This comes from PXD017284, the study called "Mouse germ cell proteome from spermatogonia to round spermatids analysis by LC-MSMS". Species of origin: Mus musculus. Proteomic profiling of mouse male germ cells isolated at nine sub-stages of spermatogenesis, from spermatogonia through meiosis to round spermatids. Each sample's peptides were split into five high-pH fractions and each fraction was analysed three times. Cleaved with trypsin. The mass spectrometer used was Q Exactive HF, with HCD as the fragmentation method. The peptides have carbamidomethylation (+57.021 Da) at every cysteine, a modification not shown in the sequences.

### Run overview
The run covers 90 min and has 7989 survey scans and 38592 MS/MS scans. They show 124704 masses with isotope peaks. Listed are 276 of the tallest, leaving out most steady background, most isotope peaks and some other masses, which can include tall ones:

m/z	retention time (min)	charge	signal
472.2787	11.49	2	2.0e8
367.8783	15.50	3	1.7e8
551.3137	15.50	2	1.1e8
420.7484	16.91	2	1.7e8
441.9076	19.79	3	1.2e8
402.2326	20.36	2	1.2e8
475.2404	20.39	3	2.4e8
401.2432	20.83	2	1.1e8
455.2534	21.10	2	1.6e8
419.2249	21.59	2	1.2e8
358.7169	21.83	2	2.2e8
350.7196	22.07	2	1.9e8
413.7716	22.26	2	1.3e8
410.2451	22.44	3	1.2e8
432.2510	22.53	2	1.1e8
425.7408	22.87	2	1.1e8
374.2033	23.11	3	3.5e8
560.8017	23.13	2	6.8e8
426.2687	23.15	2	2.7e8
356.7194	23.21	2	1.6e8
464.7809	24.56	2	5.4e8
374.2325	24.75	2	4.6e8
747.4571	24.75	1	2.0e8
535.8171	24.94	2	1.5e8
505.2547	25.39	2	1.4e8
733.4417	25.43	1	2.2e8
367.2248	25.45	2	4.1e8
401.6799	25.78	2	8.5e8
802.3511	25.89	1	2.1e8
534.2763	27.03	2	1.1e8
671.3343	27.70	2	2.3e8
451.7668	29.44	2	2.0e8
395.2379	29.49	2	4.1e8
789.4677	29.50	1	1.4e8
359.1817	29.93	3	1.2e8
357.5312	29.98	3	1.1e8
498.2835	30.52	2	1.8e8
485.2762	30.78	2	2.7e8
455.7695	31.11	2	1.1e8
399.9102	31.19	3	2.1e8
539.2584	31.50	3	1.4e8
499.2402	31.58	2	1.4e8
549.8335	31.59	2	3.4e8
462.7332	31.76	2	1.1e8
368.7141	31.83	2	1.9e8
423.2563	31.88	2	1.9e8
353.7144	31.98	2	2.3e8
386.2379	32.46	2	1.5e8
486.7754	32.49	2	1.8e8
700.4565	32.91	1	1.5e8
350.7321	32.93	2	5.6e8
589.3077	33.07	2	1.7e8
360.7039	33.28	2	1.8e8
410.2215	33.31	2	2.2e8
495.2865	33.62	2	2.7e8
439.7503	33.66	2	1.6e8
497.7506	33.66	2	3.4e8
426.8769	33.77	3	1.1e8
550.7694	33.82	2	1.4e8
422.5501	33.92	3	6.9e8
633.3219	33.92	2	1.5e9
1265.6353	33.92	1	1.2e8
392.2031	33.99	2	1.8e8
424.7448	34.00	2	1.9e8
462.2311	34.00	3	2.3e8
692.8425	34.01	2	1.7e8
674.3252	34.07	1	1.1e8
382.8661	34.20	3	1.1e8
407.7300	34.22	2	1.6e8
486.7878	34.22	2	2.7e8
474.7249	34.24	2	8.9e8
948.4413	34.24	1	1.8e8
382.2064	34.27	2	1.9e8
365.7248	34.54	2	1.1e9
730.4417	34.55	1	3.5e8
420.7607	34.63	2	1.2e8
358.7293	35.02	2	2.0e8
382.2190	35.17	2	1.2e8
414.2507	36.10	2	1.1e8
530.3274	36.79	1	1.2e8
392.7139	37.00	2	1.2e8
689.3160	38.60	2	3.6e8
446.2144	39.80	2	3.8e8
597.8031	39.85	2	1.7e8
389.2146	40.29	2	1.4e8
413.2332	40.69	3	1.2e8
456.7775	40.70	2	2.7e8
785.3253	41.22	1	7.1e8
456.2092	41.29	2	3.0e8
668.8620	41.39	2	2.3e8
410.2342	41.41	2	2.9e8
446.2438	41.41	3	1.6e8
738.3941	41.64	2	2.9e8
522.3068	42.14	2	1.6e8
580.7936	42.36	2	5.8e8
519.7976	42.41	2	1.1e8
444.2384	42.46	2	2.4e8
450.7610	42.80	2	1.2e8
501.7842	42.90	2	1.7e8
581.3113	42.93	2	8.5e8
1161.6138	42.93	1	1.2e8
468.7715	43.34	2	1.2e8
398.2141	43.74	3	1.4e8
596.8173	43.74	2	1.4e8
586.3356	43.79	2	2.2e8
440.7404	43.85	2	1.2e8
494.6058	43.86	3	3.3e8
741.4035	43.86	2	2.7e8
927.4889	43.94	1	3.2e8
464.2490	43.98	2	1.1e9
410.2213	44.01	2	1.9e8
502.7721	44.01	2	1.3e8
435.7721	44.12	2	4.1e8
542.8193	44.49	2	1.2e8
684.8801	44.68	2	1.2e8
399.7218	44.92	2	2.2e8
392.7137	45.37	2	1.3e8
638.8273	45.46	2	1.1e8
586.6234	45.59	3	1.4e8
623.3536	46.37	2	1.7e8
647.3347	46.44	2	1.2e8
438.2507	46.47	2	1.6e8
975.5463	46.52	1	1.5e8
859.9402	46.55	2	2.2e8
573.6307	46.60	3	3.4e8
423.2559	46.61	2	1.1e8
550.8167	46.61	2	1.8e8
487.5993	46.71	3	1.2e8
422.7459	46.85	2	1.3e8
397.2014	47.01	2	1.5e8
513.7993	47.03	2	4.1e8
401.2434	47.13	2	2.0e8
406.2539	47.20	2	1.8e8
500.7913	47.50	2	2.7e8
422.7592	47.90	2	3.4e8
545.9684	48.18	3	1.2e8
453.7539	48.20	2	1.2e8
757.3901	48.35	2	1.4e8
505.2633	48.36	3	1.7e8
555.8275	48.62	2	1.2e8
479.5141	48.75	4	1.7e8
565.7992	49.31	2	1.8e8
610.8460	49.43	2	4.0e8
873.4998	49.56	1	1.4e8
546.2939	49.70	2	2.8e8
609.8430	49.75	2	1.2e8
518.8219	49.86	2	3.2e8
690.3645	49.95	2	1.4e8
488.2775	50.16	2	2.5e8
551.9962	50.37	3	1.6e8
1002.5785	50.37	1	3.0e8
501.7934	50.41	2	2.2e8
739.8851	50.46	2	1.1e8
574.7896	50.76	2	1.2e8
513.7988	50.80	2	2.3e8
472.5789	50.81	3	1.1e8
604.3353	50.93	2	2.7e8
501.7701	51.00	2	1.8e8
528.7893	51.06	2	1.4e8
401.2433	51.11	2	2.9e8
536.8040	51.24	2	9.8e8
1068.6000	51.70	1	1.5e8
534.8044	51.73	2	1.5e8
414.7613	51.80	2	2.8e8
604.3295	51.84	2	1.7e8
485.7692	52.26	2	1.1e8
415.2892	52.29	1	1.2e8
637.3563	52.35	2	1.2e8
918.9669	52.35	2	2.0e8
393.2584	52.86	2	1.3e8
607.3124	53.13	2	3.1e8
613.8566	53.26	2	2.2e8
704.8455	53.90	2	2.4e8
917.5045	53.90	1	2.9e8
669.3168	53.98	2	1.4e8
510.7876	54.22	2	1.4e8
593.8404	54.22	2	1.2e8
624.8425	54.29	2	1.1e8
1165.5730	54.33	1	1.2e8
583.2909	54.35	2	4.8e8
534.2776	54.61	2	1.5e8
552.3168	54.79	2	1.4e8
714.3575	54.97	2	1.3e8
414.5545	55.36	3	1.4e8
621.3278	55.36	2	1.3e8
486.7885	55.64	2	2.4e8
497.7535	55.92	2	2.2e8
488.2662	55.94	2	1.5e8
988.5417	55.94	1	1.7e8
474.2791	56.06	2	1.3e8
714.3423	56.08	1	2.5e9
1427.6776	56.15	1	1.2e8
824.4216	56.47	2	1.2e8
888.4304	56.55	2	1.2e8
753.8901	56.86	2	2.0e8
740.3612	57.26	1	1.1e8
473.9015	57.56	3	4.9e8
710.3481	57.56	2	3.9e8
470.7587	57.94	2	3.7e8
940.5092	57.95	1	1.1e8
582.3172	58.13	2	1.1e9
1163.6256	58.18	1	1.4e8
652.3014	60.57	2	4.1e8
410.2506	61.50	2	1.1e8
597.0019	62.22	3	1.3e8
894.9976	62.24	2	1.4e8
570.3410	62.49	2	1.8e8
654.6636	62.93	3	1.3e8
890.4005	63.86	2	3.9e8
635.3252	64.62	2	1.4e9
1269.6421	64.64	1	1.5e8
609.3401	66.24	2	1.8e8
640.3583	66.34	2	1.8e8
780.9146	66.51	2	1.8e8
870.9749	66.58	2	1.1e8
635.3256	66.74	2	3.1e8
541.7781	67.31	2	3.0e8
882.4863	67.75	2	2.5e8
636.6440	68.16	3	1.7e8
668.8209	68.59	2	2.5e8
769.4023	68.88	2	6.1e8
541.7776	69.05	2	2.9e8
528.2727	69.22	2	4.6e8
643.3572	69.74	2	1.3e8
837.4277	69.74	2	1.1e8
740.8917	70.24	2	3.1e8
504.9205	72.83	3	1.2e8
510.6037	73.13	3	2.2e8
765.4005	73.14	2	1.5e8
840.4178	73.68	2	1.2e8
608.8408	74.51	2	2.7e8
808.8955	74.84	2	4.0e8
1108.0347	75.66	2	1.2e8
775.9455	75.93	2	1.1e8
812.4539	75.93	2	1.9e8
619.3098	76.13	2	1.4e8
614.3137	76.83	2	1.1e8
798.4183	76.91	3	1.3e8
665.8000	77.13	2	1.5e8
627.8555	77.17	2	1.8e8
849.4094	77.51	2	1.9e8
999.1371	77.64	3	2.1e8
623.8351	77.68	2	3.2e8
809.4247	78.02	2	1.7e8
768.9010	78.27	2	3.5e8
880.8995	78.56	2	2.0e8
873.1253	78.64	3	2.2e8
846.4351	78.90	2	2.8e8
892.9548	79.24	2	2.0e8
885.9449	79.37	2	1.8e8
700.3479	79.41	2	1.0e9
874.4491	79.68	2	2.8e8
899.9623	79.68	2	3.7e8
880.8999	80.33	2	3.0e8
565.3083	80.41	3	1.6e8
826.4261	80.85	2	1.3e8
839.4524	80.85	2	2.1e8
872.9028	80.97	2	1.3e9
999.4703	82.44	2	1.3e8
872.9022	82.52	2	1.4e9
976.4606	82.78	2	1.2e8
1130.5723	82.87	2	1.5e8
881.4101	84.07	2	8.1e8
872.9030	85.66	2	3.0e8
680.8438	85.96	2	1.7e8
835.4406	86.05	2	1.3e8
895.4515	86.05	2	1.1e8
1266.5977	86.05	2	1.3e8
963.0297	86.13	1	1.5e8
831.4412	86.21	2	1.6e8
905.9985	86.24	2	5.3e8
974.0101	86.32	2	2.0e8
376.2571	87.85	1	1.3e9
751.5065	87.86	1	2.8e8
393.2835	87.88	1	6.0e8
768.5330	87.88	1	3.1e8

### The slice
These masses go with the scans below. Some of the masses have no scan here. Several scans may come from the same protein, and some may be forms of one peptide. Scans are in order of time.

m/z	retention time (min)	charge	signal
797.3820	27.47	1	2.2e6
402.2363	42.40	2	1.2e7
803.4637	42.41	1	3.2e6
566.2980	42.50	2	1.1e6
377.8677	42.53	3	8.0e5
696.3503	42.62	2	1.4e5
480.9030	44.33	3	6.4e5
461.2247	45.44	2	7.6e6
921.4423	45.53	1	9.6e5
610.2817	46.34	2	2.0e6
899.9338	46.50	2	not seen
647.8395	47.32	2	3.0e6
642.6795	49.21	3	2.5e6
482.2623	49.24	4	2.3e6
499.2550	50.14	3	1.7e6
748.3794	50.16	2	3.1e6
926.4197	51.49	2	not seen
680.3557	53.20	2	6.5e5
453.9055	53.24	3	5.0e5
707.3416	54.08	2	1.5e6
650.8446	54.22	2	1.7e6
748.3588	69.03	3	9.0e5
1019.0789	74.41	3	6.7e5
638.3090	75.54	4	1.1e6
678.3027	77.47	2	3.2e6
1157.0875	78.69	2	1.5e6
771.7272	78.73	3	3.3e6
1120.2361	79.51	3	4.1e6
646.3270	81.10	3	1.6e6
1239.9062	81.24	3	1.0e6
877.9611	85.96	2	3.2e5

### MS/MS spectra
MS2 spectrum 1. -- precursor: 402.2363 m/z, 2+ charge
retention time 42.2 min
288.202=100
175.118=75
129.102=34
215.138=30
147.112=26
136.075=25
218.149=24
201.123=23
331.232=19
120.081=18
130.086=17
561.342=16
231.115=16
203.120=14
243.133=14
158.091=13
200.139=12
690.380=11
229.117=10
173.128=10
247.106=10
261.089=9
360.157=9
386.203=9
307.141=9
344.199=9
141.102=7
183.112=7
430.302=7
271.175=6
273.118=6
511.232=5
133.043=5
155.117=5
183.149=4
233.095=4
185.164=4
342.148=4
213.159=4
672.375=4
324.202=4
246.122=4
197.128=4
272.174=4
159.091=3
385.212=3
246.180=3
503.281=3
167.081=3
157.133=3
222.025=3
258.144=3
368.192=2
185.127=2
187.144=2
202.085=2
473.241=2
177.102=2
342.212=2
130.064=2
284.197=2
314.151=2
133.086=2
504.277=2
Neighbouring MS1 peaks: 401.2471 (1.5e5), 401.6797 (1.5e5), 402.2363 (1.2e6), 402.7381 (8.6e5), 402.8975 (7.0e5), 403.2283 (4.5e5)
Likeliest peptide: LEMVLAK, probability 99%
Fragment ions:
ion	m/z
y(1)	147.11
y(2)	218.15
y(3)	331.23
y(4)	430.30
y(5)	561.34
y(6)	690.38
b(2)	243.13
b(4)	473.24
y(1)-H2O	129.10
y(1)-NH3	130.09
y(2)-H2O	200.14
y(2)-NH3	201.12
y(6)-H2O	672.38
a(2)	215.14
internal-VLA	284.20
internal-EMV-H2O	342.15
internal-MVL	344.20
internal-EMV	360.16

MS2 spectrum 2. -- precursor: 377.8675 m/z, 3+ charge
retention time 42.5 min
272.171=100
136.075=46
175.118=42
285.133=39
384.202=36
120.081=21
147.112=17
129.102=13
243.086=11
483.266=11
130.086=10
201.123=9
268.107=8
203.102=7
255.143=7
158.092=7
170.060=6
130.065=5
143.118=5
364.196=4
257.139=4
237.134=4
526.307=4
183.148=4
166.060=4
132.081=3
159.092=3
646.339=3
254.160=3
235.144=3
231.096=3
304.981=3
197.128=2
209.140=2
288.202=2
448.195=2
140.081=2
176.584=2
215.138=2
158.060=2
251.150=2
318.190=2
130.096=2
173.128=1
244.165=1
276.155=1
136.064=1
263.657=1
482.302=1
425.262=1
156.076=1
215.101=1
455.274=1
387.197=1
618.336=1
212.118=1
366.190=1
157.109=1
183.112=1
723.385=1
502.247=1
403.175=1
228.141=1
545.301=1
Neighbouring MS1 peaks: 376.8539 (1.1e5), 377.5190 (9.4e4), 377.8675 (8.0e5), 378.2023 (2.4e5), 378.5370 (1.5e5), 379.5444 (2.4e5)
Likeliest peptide: FHVVYVDPR, probability 99%
Fragment ions:
ion	m/z
y(1)	175.12
y(2)	272.17
y(3)	387.20
b(2)	285.13
b(3)	384.20
b(4)	483.27
b(5)	646.34
y(1)-H2O	157.11
y(1)-NH3	158.09
y(2)-H2O	254.16
y(2)-NH3	255.14
b(3)-H2O	366.19
b(6)-H2O++	364.20
a(2)	257.14
a(4)	455.27
a(5)	618.34
internal-HV-CO	209.14
internal-VD	215.10
internal-HV	237.13
Imm-F	120.08
Imm-Y	136.08

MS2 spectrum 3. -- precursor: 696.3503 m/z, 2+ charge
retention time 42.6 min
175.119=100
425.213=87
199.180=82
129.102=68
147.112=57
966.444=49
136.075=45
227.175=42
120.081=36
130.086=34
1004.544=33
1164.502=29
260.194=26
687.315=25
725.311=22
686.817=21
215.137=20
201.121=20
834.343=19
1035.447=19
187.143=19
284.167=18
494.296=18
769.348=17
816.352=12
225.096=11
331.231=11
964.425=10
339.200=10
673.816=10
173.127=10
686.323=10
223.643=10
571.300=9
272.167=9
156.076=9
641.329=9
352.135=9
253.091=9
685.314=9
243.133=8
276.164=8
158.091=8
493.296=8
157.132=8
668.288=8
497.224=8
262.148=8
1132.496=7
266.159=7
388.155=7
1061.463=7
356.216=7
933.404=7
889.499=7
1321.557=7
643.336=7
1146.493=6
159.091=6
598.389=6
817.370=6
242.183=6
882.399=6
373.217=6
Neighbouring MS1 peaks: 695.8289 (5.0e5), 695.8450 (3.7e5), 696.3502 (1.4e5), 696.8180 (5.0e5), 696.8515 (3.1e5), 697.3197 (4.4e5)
Likeliest peptide: YSHN(+0.98)SLMVQAIK, probability 98%
Fragment ions:
ion	m/z
y(1)	147.11
y(2)	260.19
y(3)	331.23
y(9)	1004.54
y(10)++	571.30
b(3)	388.16
b(7)	834.34
b(8)	933.40
b(9)	1061.46
b(10)	1132.50
y(1)-H2O	129.10
y(1)-NH3	130.09
y(2)-H2O	242.18
Imm-Y	136.08

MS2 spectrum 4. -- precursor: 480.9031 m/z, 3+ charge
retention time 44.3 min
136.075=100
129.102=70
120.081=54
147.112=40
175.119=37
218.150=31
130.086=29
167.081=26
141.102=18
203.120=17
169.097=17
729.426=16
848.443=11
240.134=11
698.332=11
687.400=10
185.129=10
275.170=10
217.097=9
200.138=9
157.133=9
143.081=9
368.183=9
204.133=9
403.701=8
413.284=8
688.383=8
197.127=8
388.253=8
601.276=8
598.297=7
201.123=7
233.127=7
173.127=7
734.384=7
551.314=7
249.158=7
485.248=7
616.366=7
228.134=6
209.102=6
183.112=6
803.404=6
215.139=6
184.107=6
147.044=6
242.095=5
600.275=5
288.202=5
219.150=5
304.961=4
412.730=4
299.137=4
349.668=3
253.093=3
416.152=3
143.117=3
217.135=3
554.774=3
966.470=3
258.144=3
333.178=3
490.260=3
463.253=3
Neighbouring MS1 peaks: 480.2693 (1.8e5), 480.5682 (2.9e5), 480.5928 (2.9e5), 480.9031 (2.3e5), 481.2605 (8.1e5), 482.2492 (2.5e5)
Likeliest peptide: YPAAAYDHYLGAK with an M+1 precursor, probability 99%
Fragment ions:
ion	m/z
y(1)	147.11
y(2)	218.15
y(3)	275.17
y(4)	388.25
y(5)	551.31
y(6)	688.38
y(7)	803.40
y(8)	966.47
y(10)++	554.77
y(1)-H2O	129.10
y(1)-NH3	130.09
y(2)-H2O	200.14
y(2)-NH3	201.12
y(3)-NH3	258.14
a(2)	233.13
internal-PAA	240.13
internal-YDH	416.15
Imm-Y	136.08
y(2) isotope	219.15

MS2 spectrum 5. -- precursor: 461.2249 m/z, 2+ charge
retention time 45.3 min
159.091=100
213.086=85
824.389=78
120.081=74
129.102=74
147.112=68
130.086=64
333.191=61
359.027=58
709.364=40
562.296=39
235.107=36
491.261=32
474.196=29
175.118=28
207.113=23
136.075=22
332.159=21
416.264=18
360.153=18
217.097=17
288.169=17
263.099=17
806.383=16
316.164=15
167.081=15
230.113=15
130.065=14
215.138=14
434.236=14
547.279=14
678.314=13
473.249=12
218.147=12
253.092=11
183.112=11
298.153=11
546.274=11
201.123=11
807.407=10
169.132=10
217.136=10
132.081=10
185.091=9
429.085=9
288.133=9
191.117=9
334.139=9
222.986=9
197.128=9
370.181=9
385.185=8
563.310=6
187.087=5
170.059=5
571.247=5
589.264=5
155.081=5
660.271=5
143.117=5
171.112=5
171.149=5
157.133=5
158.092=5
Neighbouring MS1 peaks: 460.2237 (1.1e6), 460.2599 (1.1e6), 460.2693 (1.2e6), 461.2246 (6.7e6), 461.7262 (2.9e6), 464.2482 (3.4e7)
Likeliest peptide: PN(+0.98)FAGTWK, probability 99%
Fragment ions:
ion	m/z
y(1)	147.11
y(2)	333.19
y(3)	434.24
y(4)	491.26
y(5)	562.30
y(6)	709.36
y(7)	824.39
b(2)	213.09
b(3)	360.15
b(6)	589.26
y(1)-H2O	129.10
y(1)-NH3	130.09
y(2)-NH3	316.16
y(4)-H2O	473.25
y(7)-H2O	806.38
b(6)-H2O	571.25
a(2)	185.09
a(3)	332.16
internal-AGT	230.11
internal-N(+0.98)F-CO	235.11
internal-N(+0.98)F	263.10
internal-TW	288.13
internal-N(+0.98)FA	334.14
Imm-F	120.08
Imm-W	159.09

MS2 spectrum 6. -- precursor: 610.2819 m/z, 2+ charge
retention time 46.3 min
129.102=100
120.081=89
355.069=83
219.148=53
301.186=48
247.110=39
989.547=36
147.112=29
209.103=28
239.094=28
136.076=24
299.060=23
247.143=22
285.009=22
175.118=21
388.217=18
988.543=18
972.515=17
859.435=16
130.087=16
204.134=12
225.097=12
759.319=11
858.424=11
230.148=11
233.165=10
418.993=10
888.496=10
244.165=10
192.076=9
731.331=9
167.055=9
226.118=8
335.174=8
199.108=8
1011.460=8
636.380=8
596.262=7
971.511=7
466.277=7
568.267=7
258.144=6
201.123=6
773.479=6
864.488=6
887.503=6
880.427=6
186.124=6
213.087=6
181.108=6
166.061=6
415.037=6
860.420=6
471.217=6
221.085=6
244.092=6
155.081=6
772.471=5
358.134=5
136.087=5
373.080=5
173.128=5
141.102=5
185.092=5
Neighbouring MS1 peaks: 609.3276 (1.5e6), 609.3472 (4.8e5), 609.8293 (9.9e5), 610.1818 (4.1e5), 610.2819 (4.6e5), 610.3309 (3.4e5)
Likeliest peptide: AHMN(+0.98)SVLMGMK, probability 50%; else something else, probability 50%
Fragment ions:
ion	m/z
y(1)	147.11
y(3)	335.17
y(8)	880.43
y(9)	1011.46
b(2)	209.10
y(1)-H2O	129.10
y(1)-NH3	130.09
a(2)	181.11

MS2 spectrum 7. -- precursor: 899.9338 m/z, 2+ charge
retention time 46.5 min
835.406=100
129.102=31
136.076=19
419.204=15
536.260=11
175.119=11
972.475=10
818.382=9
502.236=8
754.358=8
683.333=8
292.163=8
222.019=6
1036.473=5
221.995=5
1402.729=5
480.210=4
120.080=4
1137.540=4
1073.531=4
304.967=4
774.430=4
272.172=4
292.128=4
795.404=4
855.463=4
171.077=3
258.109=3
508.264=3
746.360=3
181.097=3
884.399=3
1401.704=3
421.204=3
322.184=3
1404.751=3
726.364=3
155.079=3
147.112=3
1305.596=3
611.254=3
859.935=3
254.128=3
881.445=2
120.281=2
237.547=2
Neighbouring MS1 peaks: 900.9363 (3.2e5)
Likeliest peptide: YKEQLTPSQLMGM(+15.99)EK, probability 95%
Fragment ions:
ion	m/z
y(1)	147.11
y(4)	480.21
y(5)	611.25
y(9)	1036.47
y(10)	1137.54
y(13)++	754.36
b(2)	292.16
b(3)	421.20
y(1)-H2O	129.10
y(9)-CH4SO	972.48
y(10)-CH4SO	1073.53
b(6)-NH3	746.36
b(14)-NH3++	818.38
Imm-Y	136.08

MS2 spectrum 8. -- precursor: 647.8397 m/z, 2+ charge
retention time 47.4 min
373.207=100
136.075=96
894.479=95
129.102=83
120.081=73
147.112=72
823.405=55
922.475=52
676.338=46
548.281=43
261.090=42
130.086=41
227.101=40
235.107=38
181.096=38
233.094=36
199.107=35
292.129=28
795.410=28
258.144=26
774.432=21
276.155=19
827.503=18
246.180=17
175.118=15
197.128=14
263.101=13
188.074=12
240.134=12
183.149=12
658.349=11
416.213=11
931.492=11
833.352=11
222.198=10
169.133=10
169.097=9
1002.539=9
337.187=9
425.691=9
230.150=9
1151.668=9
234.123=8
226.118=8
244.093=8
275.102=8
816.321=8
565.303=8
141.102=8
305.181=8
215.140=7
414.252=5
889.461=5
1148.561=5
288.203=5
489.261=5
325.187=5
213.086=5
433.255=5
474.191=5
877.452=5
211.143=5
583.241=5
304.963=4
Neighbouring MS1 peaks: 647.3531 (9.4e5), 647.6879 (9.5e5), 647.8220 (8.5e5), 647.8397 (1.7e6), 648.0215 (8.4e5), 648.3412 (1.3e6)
Likeliest peptide: RYLDQFVPEK, probability 99%
Fragment ions:
ion	m/z
y(1)	147.11
y(2)	276.16
y(3)	373.21
b(3)	433.26
b(4)	548.28
b(5)	676.34
b(6)	823.41
b(7)	922.48
b(9)	1148.56
y(1)-H2O	129.10
y(1)-NH3	130.09
y(2)-H2O	258.14
a(6)	795.41
a(7)	894.48
internal-VP-CO	169.13
internal-VP	197.13
internal-PE-CO	199.11
internal-PE	227.10
internal-DQ	244.09
Imm-F	120.08
Imm-Y	136.08

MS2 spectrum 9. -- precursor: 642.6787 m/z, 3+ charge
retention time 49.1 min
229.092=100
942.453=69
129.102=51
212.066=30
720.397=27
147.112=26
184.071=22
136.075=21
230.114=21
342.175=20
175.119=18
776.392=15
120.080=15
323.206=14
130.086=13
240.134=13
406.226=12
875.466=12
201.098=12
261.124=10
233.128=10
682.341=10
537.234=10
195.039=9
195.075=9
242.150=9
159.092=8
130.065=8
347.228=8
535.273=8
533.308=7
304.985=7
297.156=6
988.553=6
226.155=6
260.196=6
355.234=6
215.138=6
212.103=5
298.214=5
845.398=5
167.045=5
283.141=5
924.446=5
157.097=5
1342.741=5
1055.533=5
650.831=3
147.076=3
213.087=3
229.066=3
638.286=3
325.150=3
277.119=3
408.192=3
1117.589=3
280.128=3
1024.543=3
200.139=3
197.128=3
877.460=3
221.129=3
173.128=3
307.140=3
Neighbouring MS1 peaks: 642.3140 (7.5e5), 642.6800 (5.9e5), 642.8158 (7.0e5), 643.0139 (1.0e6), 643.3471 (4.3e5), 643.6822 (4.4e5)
Likeliest peptide: TQEKPPKELVNEWSLK, probability 99%
Fragment ions:
ion	m/z
y(1)	147.11
y(2)	260.20
y(3)	347.23
y(4)	533.31
y(6)	776.39
y(7)	875.47
y(8)	988.55
y(9)	1117.59
y(11)	1342.74
y(12)++	720.40
b(2)	230.11
y(1)-H2O	129.10
y(1)-NH3	130.09
b(2)-H2O	212.10
b(2)-NH3	213.09
internal-KPP	323.21
Imm-W	159.09
Apparently also in the isolation window: NNIPYFETSAK (2+), giving b(2) 229.09, b(3) 342.18, y(5) 535.27, y(6) 682.34, y(7) 845.40, y(8) 942.45, y(9) 1055.53

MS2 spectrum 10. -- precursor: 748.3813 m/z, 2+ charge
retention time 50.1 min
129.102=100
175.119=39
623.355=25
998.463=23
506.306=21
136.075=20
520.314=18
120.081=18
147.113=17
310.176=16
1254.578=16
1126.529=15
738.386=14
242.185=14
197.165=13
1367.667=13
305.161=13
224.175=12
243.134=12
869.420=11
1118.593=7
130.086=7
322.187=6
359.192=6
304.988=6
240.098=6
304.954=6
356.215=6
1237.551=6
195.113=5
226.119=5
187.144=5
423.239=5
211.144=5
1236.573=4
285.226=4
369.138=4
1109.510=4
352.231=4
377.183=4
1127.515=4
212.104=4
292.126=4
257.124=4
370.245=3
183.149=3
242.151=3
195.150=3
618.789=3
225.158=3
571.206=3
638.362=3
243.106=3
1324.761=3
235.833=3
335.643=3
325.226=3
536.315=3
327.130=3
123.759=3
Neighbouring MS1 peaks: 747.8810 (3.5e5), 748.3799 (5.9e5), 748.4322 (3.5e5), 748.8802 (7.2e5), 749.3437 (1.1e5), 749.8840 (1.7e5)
Likeliest peptide: KLQQEMDSLTFR, probability 99%
Fragment ions:
ion	m/z
y(1)	175.12
y(2)	322.19
y(3)	423.24
y(4)	536.32
y(5)	623.36
y(6)	738.39
y(7)	869.42
y(8)	998.46
y(9)	1126.53
y(10)	1254.58
y(11)	1367.67
b(2)	242.19
b(3)	370.25
y(2)-NH3	305.16
y(9)-NH3	1109.51
y(10)-H2O	1236.57
y(10)-NH3	1237.55
y(10)-H2O++	618.79
b(2)-H2O	224.18
b(2)-NH3	225.16
b(3)-H2O	352.23
internal-LQ	242.15
internal-QQ	257.12
Imm-F	120.08

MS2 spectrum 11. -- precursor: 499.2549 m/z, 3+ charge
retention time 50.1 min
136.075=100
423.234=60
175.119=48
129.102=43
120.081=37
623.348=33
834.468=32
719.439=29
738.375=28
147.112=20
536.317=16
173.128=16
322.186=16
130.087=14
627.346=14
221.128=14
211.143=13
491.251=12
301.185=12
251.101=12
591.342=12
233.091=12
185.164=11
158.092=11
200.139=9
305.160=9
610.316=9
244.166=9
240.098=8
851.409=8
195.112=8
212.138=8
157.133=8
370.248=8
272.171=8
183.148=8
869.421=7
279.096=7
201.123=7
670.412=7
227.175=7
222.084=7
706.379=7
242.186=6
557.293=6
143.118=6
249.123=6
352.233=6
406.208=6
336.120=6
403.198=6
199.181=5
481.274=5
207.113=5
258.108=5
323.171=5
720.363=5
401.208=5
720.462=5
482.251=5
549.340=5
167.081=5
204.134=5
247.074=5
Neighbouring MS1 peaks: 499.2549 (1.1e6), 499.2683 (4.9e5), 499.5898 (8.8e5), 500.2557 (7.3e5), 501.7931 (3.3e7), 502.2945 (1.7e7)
The same neutral mass as scan 10, in a different charge state and at about the same time. Shared peaks include scan 10's b(3), y(1), y(2), y(3), y(4), y(5), y(6) and y(7).
Likeliest peptide: KLQQEMDSLTFR, probability 99%
Fragment ions:
ion	m/z
y(1)	175.12
y(2)	322.19
y(3)	423.23
y(4)	536.32
y(5)	623.35
y(6)	738.38
y(7)	869.42
b(2)	242.19
b(3)	370.25
b(5)	627.35
y(1)-NH3	158.09
y(2)-NH3	305.16
y(3)-NH3	406.21
y(6)-H2O	720.36
y(7)-H2O	851.41
b(3)-H2O	352.23
b(4)-NH3	481.27
b(5)-NH3	610.32
Imm-F	120.08

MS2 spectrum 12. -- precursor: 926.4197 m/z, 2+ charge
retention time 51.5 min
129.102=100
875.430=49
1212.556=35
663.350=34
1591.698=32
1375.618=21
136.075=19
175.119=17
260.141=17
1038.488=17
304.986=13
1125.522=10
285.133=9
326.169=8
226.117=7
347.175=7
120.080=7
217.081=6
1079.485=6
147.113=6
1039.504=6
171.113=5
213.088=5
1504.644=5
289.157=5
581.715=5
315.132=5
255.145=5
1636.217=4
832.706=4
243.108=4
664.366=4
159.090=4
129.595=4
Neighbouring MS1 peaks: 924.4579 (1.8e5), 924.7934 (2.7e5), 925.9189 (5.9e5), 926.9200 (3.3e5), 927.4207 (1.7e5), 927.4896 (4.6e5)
Likeliest peptide: MKSEYSSYPDINFNR with an M+1 precursor, probability 99%
Fragment ions:
ion	m/z
y(1)	175.12
y(2)	289.16
y(5)	663.35
y(7)	875.43
y(8)	1038.49
y(9)	1125.52
y(10)	1212.56
y(11)	1375.62
y(12)	1504.64
y(13)	1591.70
b(2)	260.14
b(3)	347.18
internal-SE	217.08
internal-PDI	326.17
Imm-F	120.08
Imm-Y	136.08

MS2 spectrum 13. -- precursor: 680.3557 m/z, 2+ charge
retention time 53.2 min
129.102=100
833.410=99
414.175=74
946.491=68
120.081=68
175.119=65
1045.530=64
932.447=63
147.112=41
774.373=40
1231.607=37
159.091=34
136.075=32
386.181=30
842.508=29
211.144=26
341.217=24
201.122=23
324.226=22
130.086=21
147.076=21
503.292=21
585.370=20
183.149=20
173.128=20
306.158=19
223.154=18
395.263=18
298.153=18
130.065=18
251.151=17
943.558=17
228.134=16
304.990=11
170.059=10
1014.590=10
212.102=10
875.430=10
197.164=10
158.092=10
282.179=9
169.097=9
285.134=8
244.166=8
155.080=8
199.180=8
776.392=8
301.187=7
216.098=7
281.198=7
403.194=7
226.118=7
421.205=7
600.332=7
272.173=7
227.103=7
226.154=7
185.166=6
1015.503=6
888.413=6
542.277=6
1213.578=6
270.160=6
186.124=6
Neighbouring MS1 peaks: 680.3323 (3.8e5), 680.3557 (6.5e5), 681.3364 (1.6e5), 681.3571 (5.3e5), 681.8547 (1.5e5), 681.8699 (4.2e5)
Likeliest peptide: KWLGTPIEEMR, probability 99%
Fragment ions:
ion	m/z
y(1)	175.12
y(2)	306.16
y(6)	774.37
y(7)	875.43
y(8)	932.45
y(9)	1045.53
y(10)	1231.61
y(1)-NH3	158.09
b(2)-NH3	298.15
Imm-W	159.09

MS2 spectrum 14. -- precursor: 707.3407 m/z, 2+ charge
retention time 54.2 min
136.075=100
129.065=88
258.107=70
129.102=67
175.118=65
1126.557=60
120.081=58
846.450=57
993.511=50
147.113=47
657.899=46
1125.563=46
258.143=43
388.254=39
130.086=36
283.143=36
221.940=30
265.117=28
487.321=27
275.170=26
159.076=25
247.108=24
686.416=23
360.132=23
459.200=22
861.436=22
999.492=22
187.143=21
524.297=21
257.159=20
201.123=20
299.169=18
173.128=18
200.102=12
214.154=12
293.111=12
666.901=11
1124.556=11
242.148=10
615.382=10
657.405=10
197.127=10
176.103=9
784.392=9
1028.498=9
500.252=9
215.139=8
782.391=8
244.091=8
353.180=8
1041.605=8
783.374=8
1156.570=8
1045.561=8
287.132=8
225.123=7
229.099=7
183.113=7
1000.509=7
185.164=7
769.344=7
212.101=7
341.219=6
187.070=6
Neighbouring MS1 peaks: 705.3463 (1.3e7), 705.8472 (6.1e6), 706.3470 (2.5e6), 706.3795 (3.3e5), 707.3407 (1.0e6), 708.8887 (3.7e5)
Likeliest peptide: GAEYFCAQVLQK, probability 99%
Fragment ions:
ion	m/z
y(1)	147.11
y(2)	275.17
y(3)	388.25
y(4)	487.32
y(5)	615.38
y(6)	686.42
y(7)	846.45
y(8)	993.51
y(9)	1156.57
b(2)	129.07
b(3)	258.11
y(1)-H2O	129.10
y(1)-NH3	130.09
y(2)-H2O	257.16
y(2)-NH3	258.14
internal-AQ	200.10
internal-LQ-CO	214.15
internal-LQ	242.15
internal-EY-CO	265.12
internal-EY	293.11
internal-AQV	299.17
internal-QVL	341.22
internal-CAQ	360.13
internal-CAQV	459.20
Imm-F	120.08
Imm-Y	136.08

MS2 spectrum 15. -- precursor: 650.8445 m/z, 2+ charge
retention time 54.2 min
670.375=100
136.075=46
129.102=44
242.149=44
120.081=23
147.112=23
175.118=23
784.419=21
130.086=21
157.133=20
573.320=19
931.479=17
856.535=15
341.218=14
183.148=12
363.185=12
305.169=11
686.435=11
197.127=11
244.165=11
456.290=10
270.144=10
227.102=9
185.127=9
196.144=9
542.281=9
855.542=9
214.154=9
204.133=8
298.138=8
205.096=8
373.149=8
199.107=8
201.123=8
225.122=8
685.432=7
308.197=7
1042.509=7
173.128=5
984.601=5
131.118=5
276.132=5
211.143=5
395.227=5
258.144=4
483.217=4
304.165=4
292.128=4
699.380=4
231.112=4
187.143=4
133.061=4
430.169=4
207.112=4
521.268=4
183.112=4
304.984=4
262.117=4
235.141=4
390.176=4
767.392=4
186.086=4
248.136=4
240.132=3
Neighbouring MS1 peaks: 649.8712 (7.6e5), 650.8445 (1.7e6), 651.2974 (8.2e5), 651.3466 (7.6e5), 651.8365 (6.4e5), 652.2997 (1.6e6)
Likeliest peptide: GAIQFNPPLSEK, probability 99%
Fragment ions:
ion	m/z
y(1)	147.11
y(3)	363.19
y(5)	573.32
y(6)	670.38
y(7)	784.42
y(8)	931.48
b(3)	242.15
y(1)-H2O	129.10
y(1)-NH3	130.09
y(2)-H2O	258.14
y(7)-NH3	767.39
y(9)-NH3	1042.51
y(9)-H2O++	521.27
a(3)	214.15
internal-AI-CO	157.13
internal-LS-CO	173.13
internal-LS-H2O	183.11
internal-PL-CO	183.15
internal-AI	185.13
internal-LS	201.12
internal-PL	211.14
internal-QF-CO	248.14
internal-FN	262.12
internal-QF	276.13
internal-PPL	308.20
internal-QFN	390.18
internal-PPLS	395.23
Imm-F	120.08

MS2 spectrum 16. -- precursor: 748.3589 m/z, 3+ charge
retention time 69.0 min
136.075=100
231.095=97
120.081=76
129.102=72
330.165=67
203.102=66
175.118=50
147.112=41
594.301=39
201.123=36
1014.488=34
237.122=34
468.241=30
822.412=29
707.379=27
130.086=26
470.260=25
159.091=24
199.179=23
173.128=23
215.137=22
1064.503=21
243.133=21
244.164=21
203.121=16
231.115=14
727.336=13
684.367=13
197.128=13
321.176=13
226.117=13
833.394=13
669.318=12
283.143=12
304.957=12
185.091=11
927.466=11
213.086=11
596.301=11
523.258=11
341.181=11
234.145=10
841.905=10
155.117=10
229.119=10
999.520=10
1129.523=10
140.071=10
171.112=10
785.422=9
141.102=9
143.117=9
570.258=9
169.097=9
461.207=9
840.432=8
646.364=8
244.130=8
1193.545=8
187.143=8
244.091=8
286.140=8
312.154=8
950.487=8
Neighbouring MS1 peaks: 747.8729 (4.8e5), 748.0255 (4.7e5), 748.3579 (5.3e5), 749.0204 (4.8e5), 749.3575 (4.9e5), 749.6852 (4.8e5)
Likeliest peptide: TEVMVPDKDNVSSLMQFSSK with an M+1 precursor, probability 99%
Fragment ions:
ion	m/z
y(1)	147.11
y(2)	234.15
y(3)	321.18
y(4)	468.24
y(5)	596.30
y(6)	727.34
y(7)	840.43
y(8)	927.47
y(9)	1014.49
y(15)++	841.91
b(2)	231.10
b(3)	330.17
b(4)	461.21
b(10)	1129.52
y(1)-H2O	129.10
y(1)-NH3	130.09
y(4)-NH3++	226.12
y(7)-H2O	822.41
y(15)-NH3++	833.39
b(2)-H2O	213.09
b(3)-H2O	312.15
a(2)	203.10
internal-SL-CO	173.13
internal-VP	197.13
internal-SL	201.12
internal-VM-CO	203.12
internal-EV	229.12
internal-VM	231.12
internal-DK	244.13
internal-PDK	341.18
internal-PDKDNV	669.32
Imm-F	120.08

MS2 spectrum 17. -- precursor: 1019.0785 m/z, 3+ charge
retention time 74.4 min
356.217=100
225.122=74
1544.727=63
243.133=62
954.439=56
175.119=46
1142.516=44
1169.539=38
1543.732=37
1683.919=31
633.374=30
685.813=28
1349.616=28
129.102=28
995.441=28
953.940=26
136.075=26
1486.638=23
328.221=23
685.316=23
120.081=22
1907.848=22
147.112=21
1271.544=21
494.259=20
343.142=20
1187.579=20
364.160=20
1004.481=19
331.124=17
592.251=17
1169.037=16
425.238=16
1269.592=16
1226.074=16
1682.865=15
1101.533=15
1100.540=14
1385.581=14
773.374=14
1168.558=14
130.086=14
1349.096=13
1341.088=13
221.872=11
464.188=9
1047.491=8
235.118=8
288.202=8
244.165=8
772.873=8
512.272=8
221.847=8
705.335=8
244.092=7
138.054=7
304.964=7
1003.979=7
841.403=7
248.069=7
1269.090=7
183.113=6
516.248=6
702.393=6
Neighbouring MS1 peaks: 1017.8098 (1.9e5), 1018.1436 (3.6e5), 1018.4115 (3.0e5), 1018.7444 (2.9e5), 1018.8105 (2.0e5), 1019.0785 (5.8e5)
Likeliest peptide: not identified

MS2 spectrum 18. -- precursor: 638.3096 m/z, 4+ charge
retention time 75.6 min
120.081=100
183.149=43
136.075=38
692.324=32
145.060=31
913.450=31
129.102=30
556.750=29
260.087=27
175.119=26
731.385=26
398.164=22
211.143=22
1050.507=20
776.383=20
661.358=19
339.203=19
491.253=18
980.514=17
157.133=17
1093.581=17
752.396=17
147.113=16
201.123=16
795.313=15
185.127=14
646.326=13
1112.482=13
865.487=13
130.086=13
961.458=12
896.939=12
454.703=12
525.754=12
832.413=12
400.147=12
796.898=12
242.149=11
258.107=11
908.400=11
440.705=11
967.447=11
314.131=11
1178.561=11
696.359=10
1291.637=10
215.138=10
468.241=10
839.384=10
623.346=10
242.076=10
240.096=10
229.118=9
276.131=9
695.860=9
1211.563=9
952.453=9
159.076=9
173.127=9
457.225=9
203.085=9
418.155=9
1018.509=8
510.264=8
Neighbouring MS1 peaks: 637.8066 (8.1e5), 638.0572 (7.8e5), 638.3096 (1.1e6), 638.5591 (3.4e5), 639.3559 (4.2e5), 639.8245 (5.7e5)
Likeliest peptide: RHPCEDIFGVQLEGAFPDTMTK with an M+2 precursor, probability 90%
Fragment ions:
ion	m/z
y(1)	147.11
y(6)	692.32
y(7)	839.38
y(9)	967.45
b(4)++	276.13
b(6)	795.31
b(6)++	398.16
b(7)	908.40
b(7)++	454.70
b(9)	1112.48
b(9)++	556.75
b(10)	1211.56
y(1)-H2O	129.10
y(1)-NH3	130.09
internal-EGA-H2O	240.10
internal-EGA	258.11
internal-PDT	314.13
Imm-F	120.08

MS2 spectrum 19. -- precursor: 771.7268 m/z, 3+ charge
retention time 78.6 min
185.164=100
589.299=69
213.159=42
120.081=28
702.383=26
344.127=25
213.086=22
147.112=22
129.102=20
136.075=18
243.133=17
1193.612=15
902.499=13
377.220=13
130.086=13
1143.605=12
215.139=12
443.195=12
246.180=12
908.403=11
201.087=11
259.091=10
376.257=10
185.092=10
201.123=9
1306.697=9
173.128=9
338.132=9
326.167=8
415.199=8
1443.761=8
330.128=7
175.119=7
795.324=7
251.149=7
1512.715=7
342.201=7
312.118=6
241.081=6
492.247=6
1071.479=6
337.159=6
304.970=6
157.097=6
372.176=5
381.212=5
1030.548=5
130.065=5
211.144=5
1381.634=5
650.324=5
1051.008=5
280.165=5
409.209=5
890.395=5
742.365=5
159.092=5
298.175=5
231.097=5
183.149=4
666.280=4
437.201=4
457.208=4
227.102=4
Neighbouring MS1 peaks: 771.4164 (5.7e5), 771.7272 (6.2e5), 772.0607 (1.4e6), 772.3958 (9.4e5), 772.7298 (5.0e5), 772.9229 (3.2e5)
Likeliest peptide: VLEEAEAQHLYQSILPDMVK, probability 99%
Fragment ions:
ion	m/z
y(1)	147.11
y(2)	246.18
y(3)	377.22
y(4)	492.25
y(5)	589.30
y(6)	702.38
y(8)	902.50
y(9)	1030.55
y(10)	1193.61
y(11)	1306.70
y(12)	1443.76
y(18)++	1051.01
b(2)	213.16
b(3)	342.20
b(7)	742.37
y(1)-H2O	129.10
y(1)-NH3	130.09
a(2)	185.16
internal-SI-CO	173.13
internal-LP-CO	183.15
internal-PD-CO	185.09
internal-EA	201.09
internal-SI	201.12
internal-LP	211.14
internal-PD	213.09
internal-LE-CO	215.14
internal-EE-CO	231.10
internal-EE-H2O	241.08
internal-LE	243.13
internal-HL	251.15
internal-EE	259.09
internal-EEA-H2O	312.12
internal-LPD	326.17
internal-EEA	330.13
internal-AQH	337.16
internal-PDM	344.13
internal-LEE	372.18
internal-PDMV	443.20
internal-LPDM	457.21
Imm-Y	136.08

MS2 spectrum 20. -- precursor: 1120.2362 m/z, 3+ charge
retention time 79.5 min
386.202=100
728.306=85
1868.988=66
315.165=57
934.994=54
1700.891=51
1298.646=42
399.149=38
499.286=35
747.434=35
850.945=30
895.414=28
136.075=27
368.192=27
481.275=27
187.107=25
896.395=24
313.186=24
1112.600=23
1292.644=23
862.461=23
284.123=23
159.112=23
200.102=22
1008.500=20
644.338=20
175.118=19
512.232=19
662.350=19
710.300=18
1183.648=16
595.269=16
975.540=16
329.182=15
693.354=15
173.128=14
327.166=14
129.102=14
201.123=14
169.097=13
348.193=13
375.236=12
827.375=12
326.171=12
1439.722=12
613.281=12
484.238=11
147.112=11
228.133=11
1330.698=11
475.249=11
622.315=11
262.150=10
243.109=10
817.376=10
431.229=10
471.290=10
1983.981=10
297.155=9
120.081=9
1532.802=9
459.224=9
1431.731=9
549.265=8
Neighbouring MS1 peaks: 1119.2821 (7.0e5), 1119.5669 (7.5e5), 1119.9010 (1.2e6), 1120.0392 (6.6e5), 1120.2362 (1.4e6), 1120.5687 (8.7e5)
Likeliest peptide: no peptide assigned

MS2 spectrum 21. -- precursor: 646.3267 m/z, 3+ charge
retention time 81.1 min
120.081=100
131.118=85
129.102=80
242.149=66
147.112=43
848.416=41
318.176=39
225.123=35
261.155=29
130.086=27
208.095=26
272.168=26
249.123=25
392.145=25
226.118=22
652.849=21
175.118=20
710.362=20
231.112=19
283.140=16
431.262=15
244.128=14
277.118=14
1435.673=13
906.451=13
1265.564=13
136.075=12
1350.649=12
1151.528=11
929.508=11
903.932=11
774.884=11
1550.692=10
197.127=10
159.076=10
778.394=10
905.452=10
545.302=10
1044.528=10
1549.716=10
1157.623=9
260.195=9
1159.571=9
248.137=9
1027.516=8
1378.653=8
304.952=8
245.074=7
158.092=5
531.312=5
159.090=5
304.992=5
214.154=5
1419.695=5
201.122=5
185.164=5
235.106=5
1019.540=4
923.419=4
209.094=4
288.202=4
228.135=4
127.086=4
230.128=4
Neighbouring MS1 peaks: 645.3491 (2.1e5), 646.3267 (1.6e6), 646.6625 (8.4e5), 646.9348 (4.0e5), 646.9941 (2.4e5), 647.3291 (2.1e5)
Likeliest peptide: LQFEDFIDRVENLGNK, probability 99%
Fragment ions:
ion	m/z
y(1)	147.11
y(2)	261.16
y(3)	318.18
y(4)	431.26
y(5)	545.30
y(8)	929.51
y(10)	1157.62
y(11)++	652.85
y(12)++	710.36
y(13)++	774.88
y(14)++	848.42
b(2)	242.15
y(1)-H2O	129.10
y(1)-NH3	130.09
y(2)-NH3	244.13
y(9)-NH3	1027.52
y(15)-NH3++	903.93
b(2)-NH3	225.12
a(2)	214.15
internal-NL	228.14
internal-ED	245.07
internal-FE-CO	249.12
internal-FE	277.12
internal-FED	392.15
Imm-F	120.08

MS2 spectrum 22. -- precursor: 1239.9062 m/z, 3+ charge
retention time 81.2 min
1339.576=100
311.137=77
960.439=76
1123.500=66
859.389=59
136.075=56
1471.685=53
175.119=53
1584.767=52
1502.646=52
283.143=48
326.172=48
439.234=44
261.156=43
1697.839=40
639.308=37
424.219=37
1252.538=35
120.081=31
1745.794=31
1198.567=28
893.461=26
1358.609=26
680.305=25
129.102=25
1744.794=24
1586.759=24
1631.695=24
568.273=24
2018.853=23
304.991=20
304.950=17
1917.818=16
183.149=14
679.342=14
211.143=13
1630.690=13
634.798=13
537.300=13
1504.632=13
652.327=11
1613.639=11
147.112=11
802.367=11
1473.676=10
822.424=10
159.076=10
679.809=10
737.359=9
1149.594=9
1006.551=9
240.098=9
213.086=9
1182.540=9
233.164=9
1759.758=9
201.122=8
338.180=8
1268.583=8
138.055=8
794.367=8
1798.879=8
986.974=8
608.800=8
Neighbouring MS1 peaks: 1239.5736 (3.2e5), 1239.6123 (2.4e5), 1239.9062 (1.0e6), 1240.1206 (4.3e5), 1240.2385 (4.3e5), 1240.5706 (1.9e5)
Likeliest peptide: LFTEVLDHNECLIITGTEQYSEYTGYAETYR with an M+2 precursor, probability 99%
Fragment ions:
ion	m/z
y(1)	175.12
y(2)	338.18
y(3)	439.23
y(4)	568.27
y(5)	639.31
y(6)	802.37
y(7)	859.39
y(8)	960.44
y(9)	1123.50
y(10)	1252.54
y(11)	1339.58
y(12)	1502.65
y(13)	1630.69
y(14)	1759.76
y(16)	1917.82
y(17)	2018.85
b(2)	261.16
b(10)	1198.57
b(11)	1358.61
b(11)++	679.81
b(12)	1471.69
b(13)	1584.77
b(14)	1697.84
b(15)	1798.88
a(2)	233.16
internal-TG	159.08
Imm-F	120.08
Imm-Y	136.08
b(11)++ isotope	680.31
y(13) isotope	1631.70

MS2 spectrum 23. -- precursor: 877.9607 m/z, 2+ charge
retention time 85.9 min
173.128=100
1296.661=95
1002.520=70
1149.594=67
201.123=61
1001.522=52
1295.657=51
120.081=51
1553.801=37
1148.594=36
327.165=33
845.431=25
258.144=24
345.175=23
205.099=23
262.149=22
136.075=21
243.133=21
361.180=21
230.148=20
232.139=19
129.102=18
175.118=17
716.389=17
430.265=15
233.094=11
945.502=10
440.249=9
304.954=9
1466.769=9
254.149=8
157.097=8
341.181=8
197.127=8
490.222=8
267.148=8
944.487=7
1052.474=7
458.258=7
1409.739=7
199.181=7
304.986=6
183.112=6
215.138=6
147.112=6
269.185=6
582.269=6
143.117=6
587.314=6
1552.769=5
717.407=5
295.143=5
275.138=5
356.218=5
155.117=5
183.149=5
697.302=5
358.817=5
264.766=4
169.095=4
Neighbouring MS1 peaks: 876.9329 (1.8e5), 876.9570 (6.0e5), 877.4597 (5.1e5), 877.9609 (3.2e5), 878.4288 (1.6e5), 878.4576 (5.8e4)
Likeliest peptide: TVSGIFFGVELLEEGR with an M+2 precursor, probability 98%
Fragment ions:
ion	m/z
y(1)	175.12
y(2)	232.14
y(3)	361.18
y(4)	490.22
y(6)	716.39
y(7)	845.43
y(9)	1001.52
y(10)	1148.59
y(11)	1295.66
b(2)	201.12
b(4)	345.18
b(5)	458.26
b(2)-H2O	183.11
b(4)-H2O	327.17
b(5)-H2O	440.25
b(6)-H2O	587.31
a(2)	173.13
a(5)	430.27
internal-GV-CO	129.10
internal-GV	157.10
internal-EL-CO	215.14
internal-EL	243.13
internal-SGI	258.14
internal-FF-CO	267.15
internal-FF	295.14
internal-ELL	356.22
Imm-F	120.08
y(9) isotope	1002.52
y(10) isotope	1149.59
y(11) isotope	1296.66

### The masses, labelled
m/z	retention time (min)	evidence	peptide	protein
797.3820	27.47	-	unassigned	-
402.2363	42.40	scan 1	LEMVLAK	Clasp2 (or a close relative)
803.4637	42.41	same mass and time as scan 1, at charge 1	LEMVLAK	Clasp2 (or a close relative)
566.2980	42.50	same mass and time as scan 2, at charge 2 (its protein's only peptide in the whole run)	FHVVYVDPR	Tbx1 (rests on one peptide)
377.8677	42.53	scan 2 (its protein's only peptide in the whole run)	FHVVYVDPR	Tbx1 (rests on one peptide)
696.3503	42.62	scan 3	YSHN(+0.98)SLMVQAIK	Wdr7
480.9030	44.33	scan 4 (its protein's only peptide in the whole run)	YPAAAYDHYLGAK with an M+1 precursor	Tbx1 (rests on one peptide)
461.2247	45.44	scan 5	PN(+0.98)FAGTWK	Crabp1
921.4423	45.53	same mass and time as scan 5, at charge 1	PN(+0.98)FAGTWK	Crabp1
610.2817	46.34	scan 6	AHMN(+0.98)SVLMGMK (uncertain)	Chmp3, if the peptide is right
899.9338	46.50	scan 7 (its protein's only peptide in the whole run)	YKEQLTPSQLMGM(+15.99)EK	Tfam (rests on one peptide)
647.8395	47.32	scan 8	RYLDQFVPEK	Parg
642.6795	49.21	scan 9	TQEKPPKELVNEWSLK	Chmp3
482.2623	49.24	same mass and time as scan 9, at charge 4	TQEKPPKELVNEWSLK	Chmp3
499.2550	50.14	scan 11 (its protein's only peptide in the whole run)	KLQQEMDSLTFR	Ppp1r21 (rests on one peptide)
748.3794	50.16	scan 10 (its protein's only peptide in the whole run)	KLQQEMDSLTFR	Ppp1r21 (rests on one peptide)
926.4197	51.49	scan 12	MKSEYSSYPDINFNR with an M+1 precursor	Parg
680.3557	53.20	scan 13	KWLGTPIEEMR	Parg
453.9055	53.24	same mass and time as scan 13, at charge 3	KWLGTPIEEMR	Parg
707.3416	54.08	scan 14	GAEYFCAQVLQK	Clasp2 (or a close relative)
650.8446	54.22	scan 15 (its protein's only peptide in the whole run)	GAIQFNPPLSEK	Kdm1b (rests on one peptide)
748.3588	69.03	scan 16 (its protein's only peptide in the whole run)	TEVMVPDKDNVSSLMQFSSK with an M+1 precursor	Scyl3 (rests on one peptide)
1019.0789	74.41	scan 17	unassigned	-
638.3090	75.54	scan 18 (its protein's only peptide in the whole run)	RHPCEDIFGVQLEGAFPDTMTK with an M+2 precursor	Dus3l (rests on one peptide)
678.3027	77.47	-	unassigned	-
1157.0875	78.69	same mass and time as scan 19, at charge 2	VLEEAEAQHLYQSILPDMVK	Parg
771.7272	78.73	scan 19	VLEEAEAQHLYQSILPDMVK	Parg
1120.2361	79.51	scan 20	unassigned	-
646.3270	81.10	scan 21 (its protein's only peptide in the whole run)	LQFEDFIDRVENLGNK	Tipin (rests on one peptide)
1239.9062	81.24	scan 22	LFTEVLDHNECLIITGTEQYSEYTGYAETYR with an M+2 precursor	Parg
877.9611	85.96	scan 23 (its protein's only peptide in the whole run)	TVSGIFFGVELLEEGR with an M+2 precursor	Cyld (rests on one peptide)

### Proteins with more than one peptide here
- Scans 1 and 14: 2 peptides of Isoform 2 of CLIP-associating protein 2 (Clasp2, Q8BRT1-5). These scans cover residues 5-16 and 216-222 of its 600 residues. Each could also come from a close relative.
- Scans 2 and 4: 2 peptides of T-box transcription factor TBX1 (Tbx1, P70323). These scans cover residues 230-238 and 403-415 of its 479 residues.
- Scans 8, 12, 13, 19 and 22: 5 peptides of Poly(ADP-ribose) glycohydrolase (Parg, O88622). These scans cover residues 445-455, 573-592, 642-656, 763-793 and 824-833 of its 969 residues.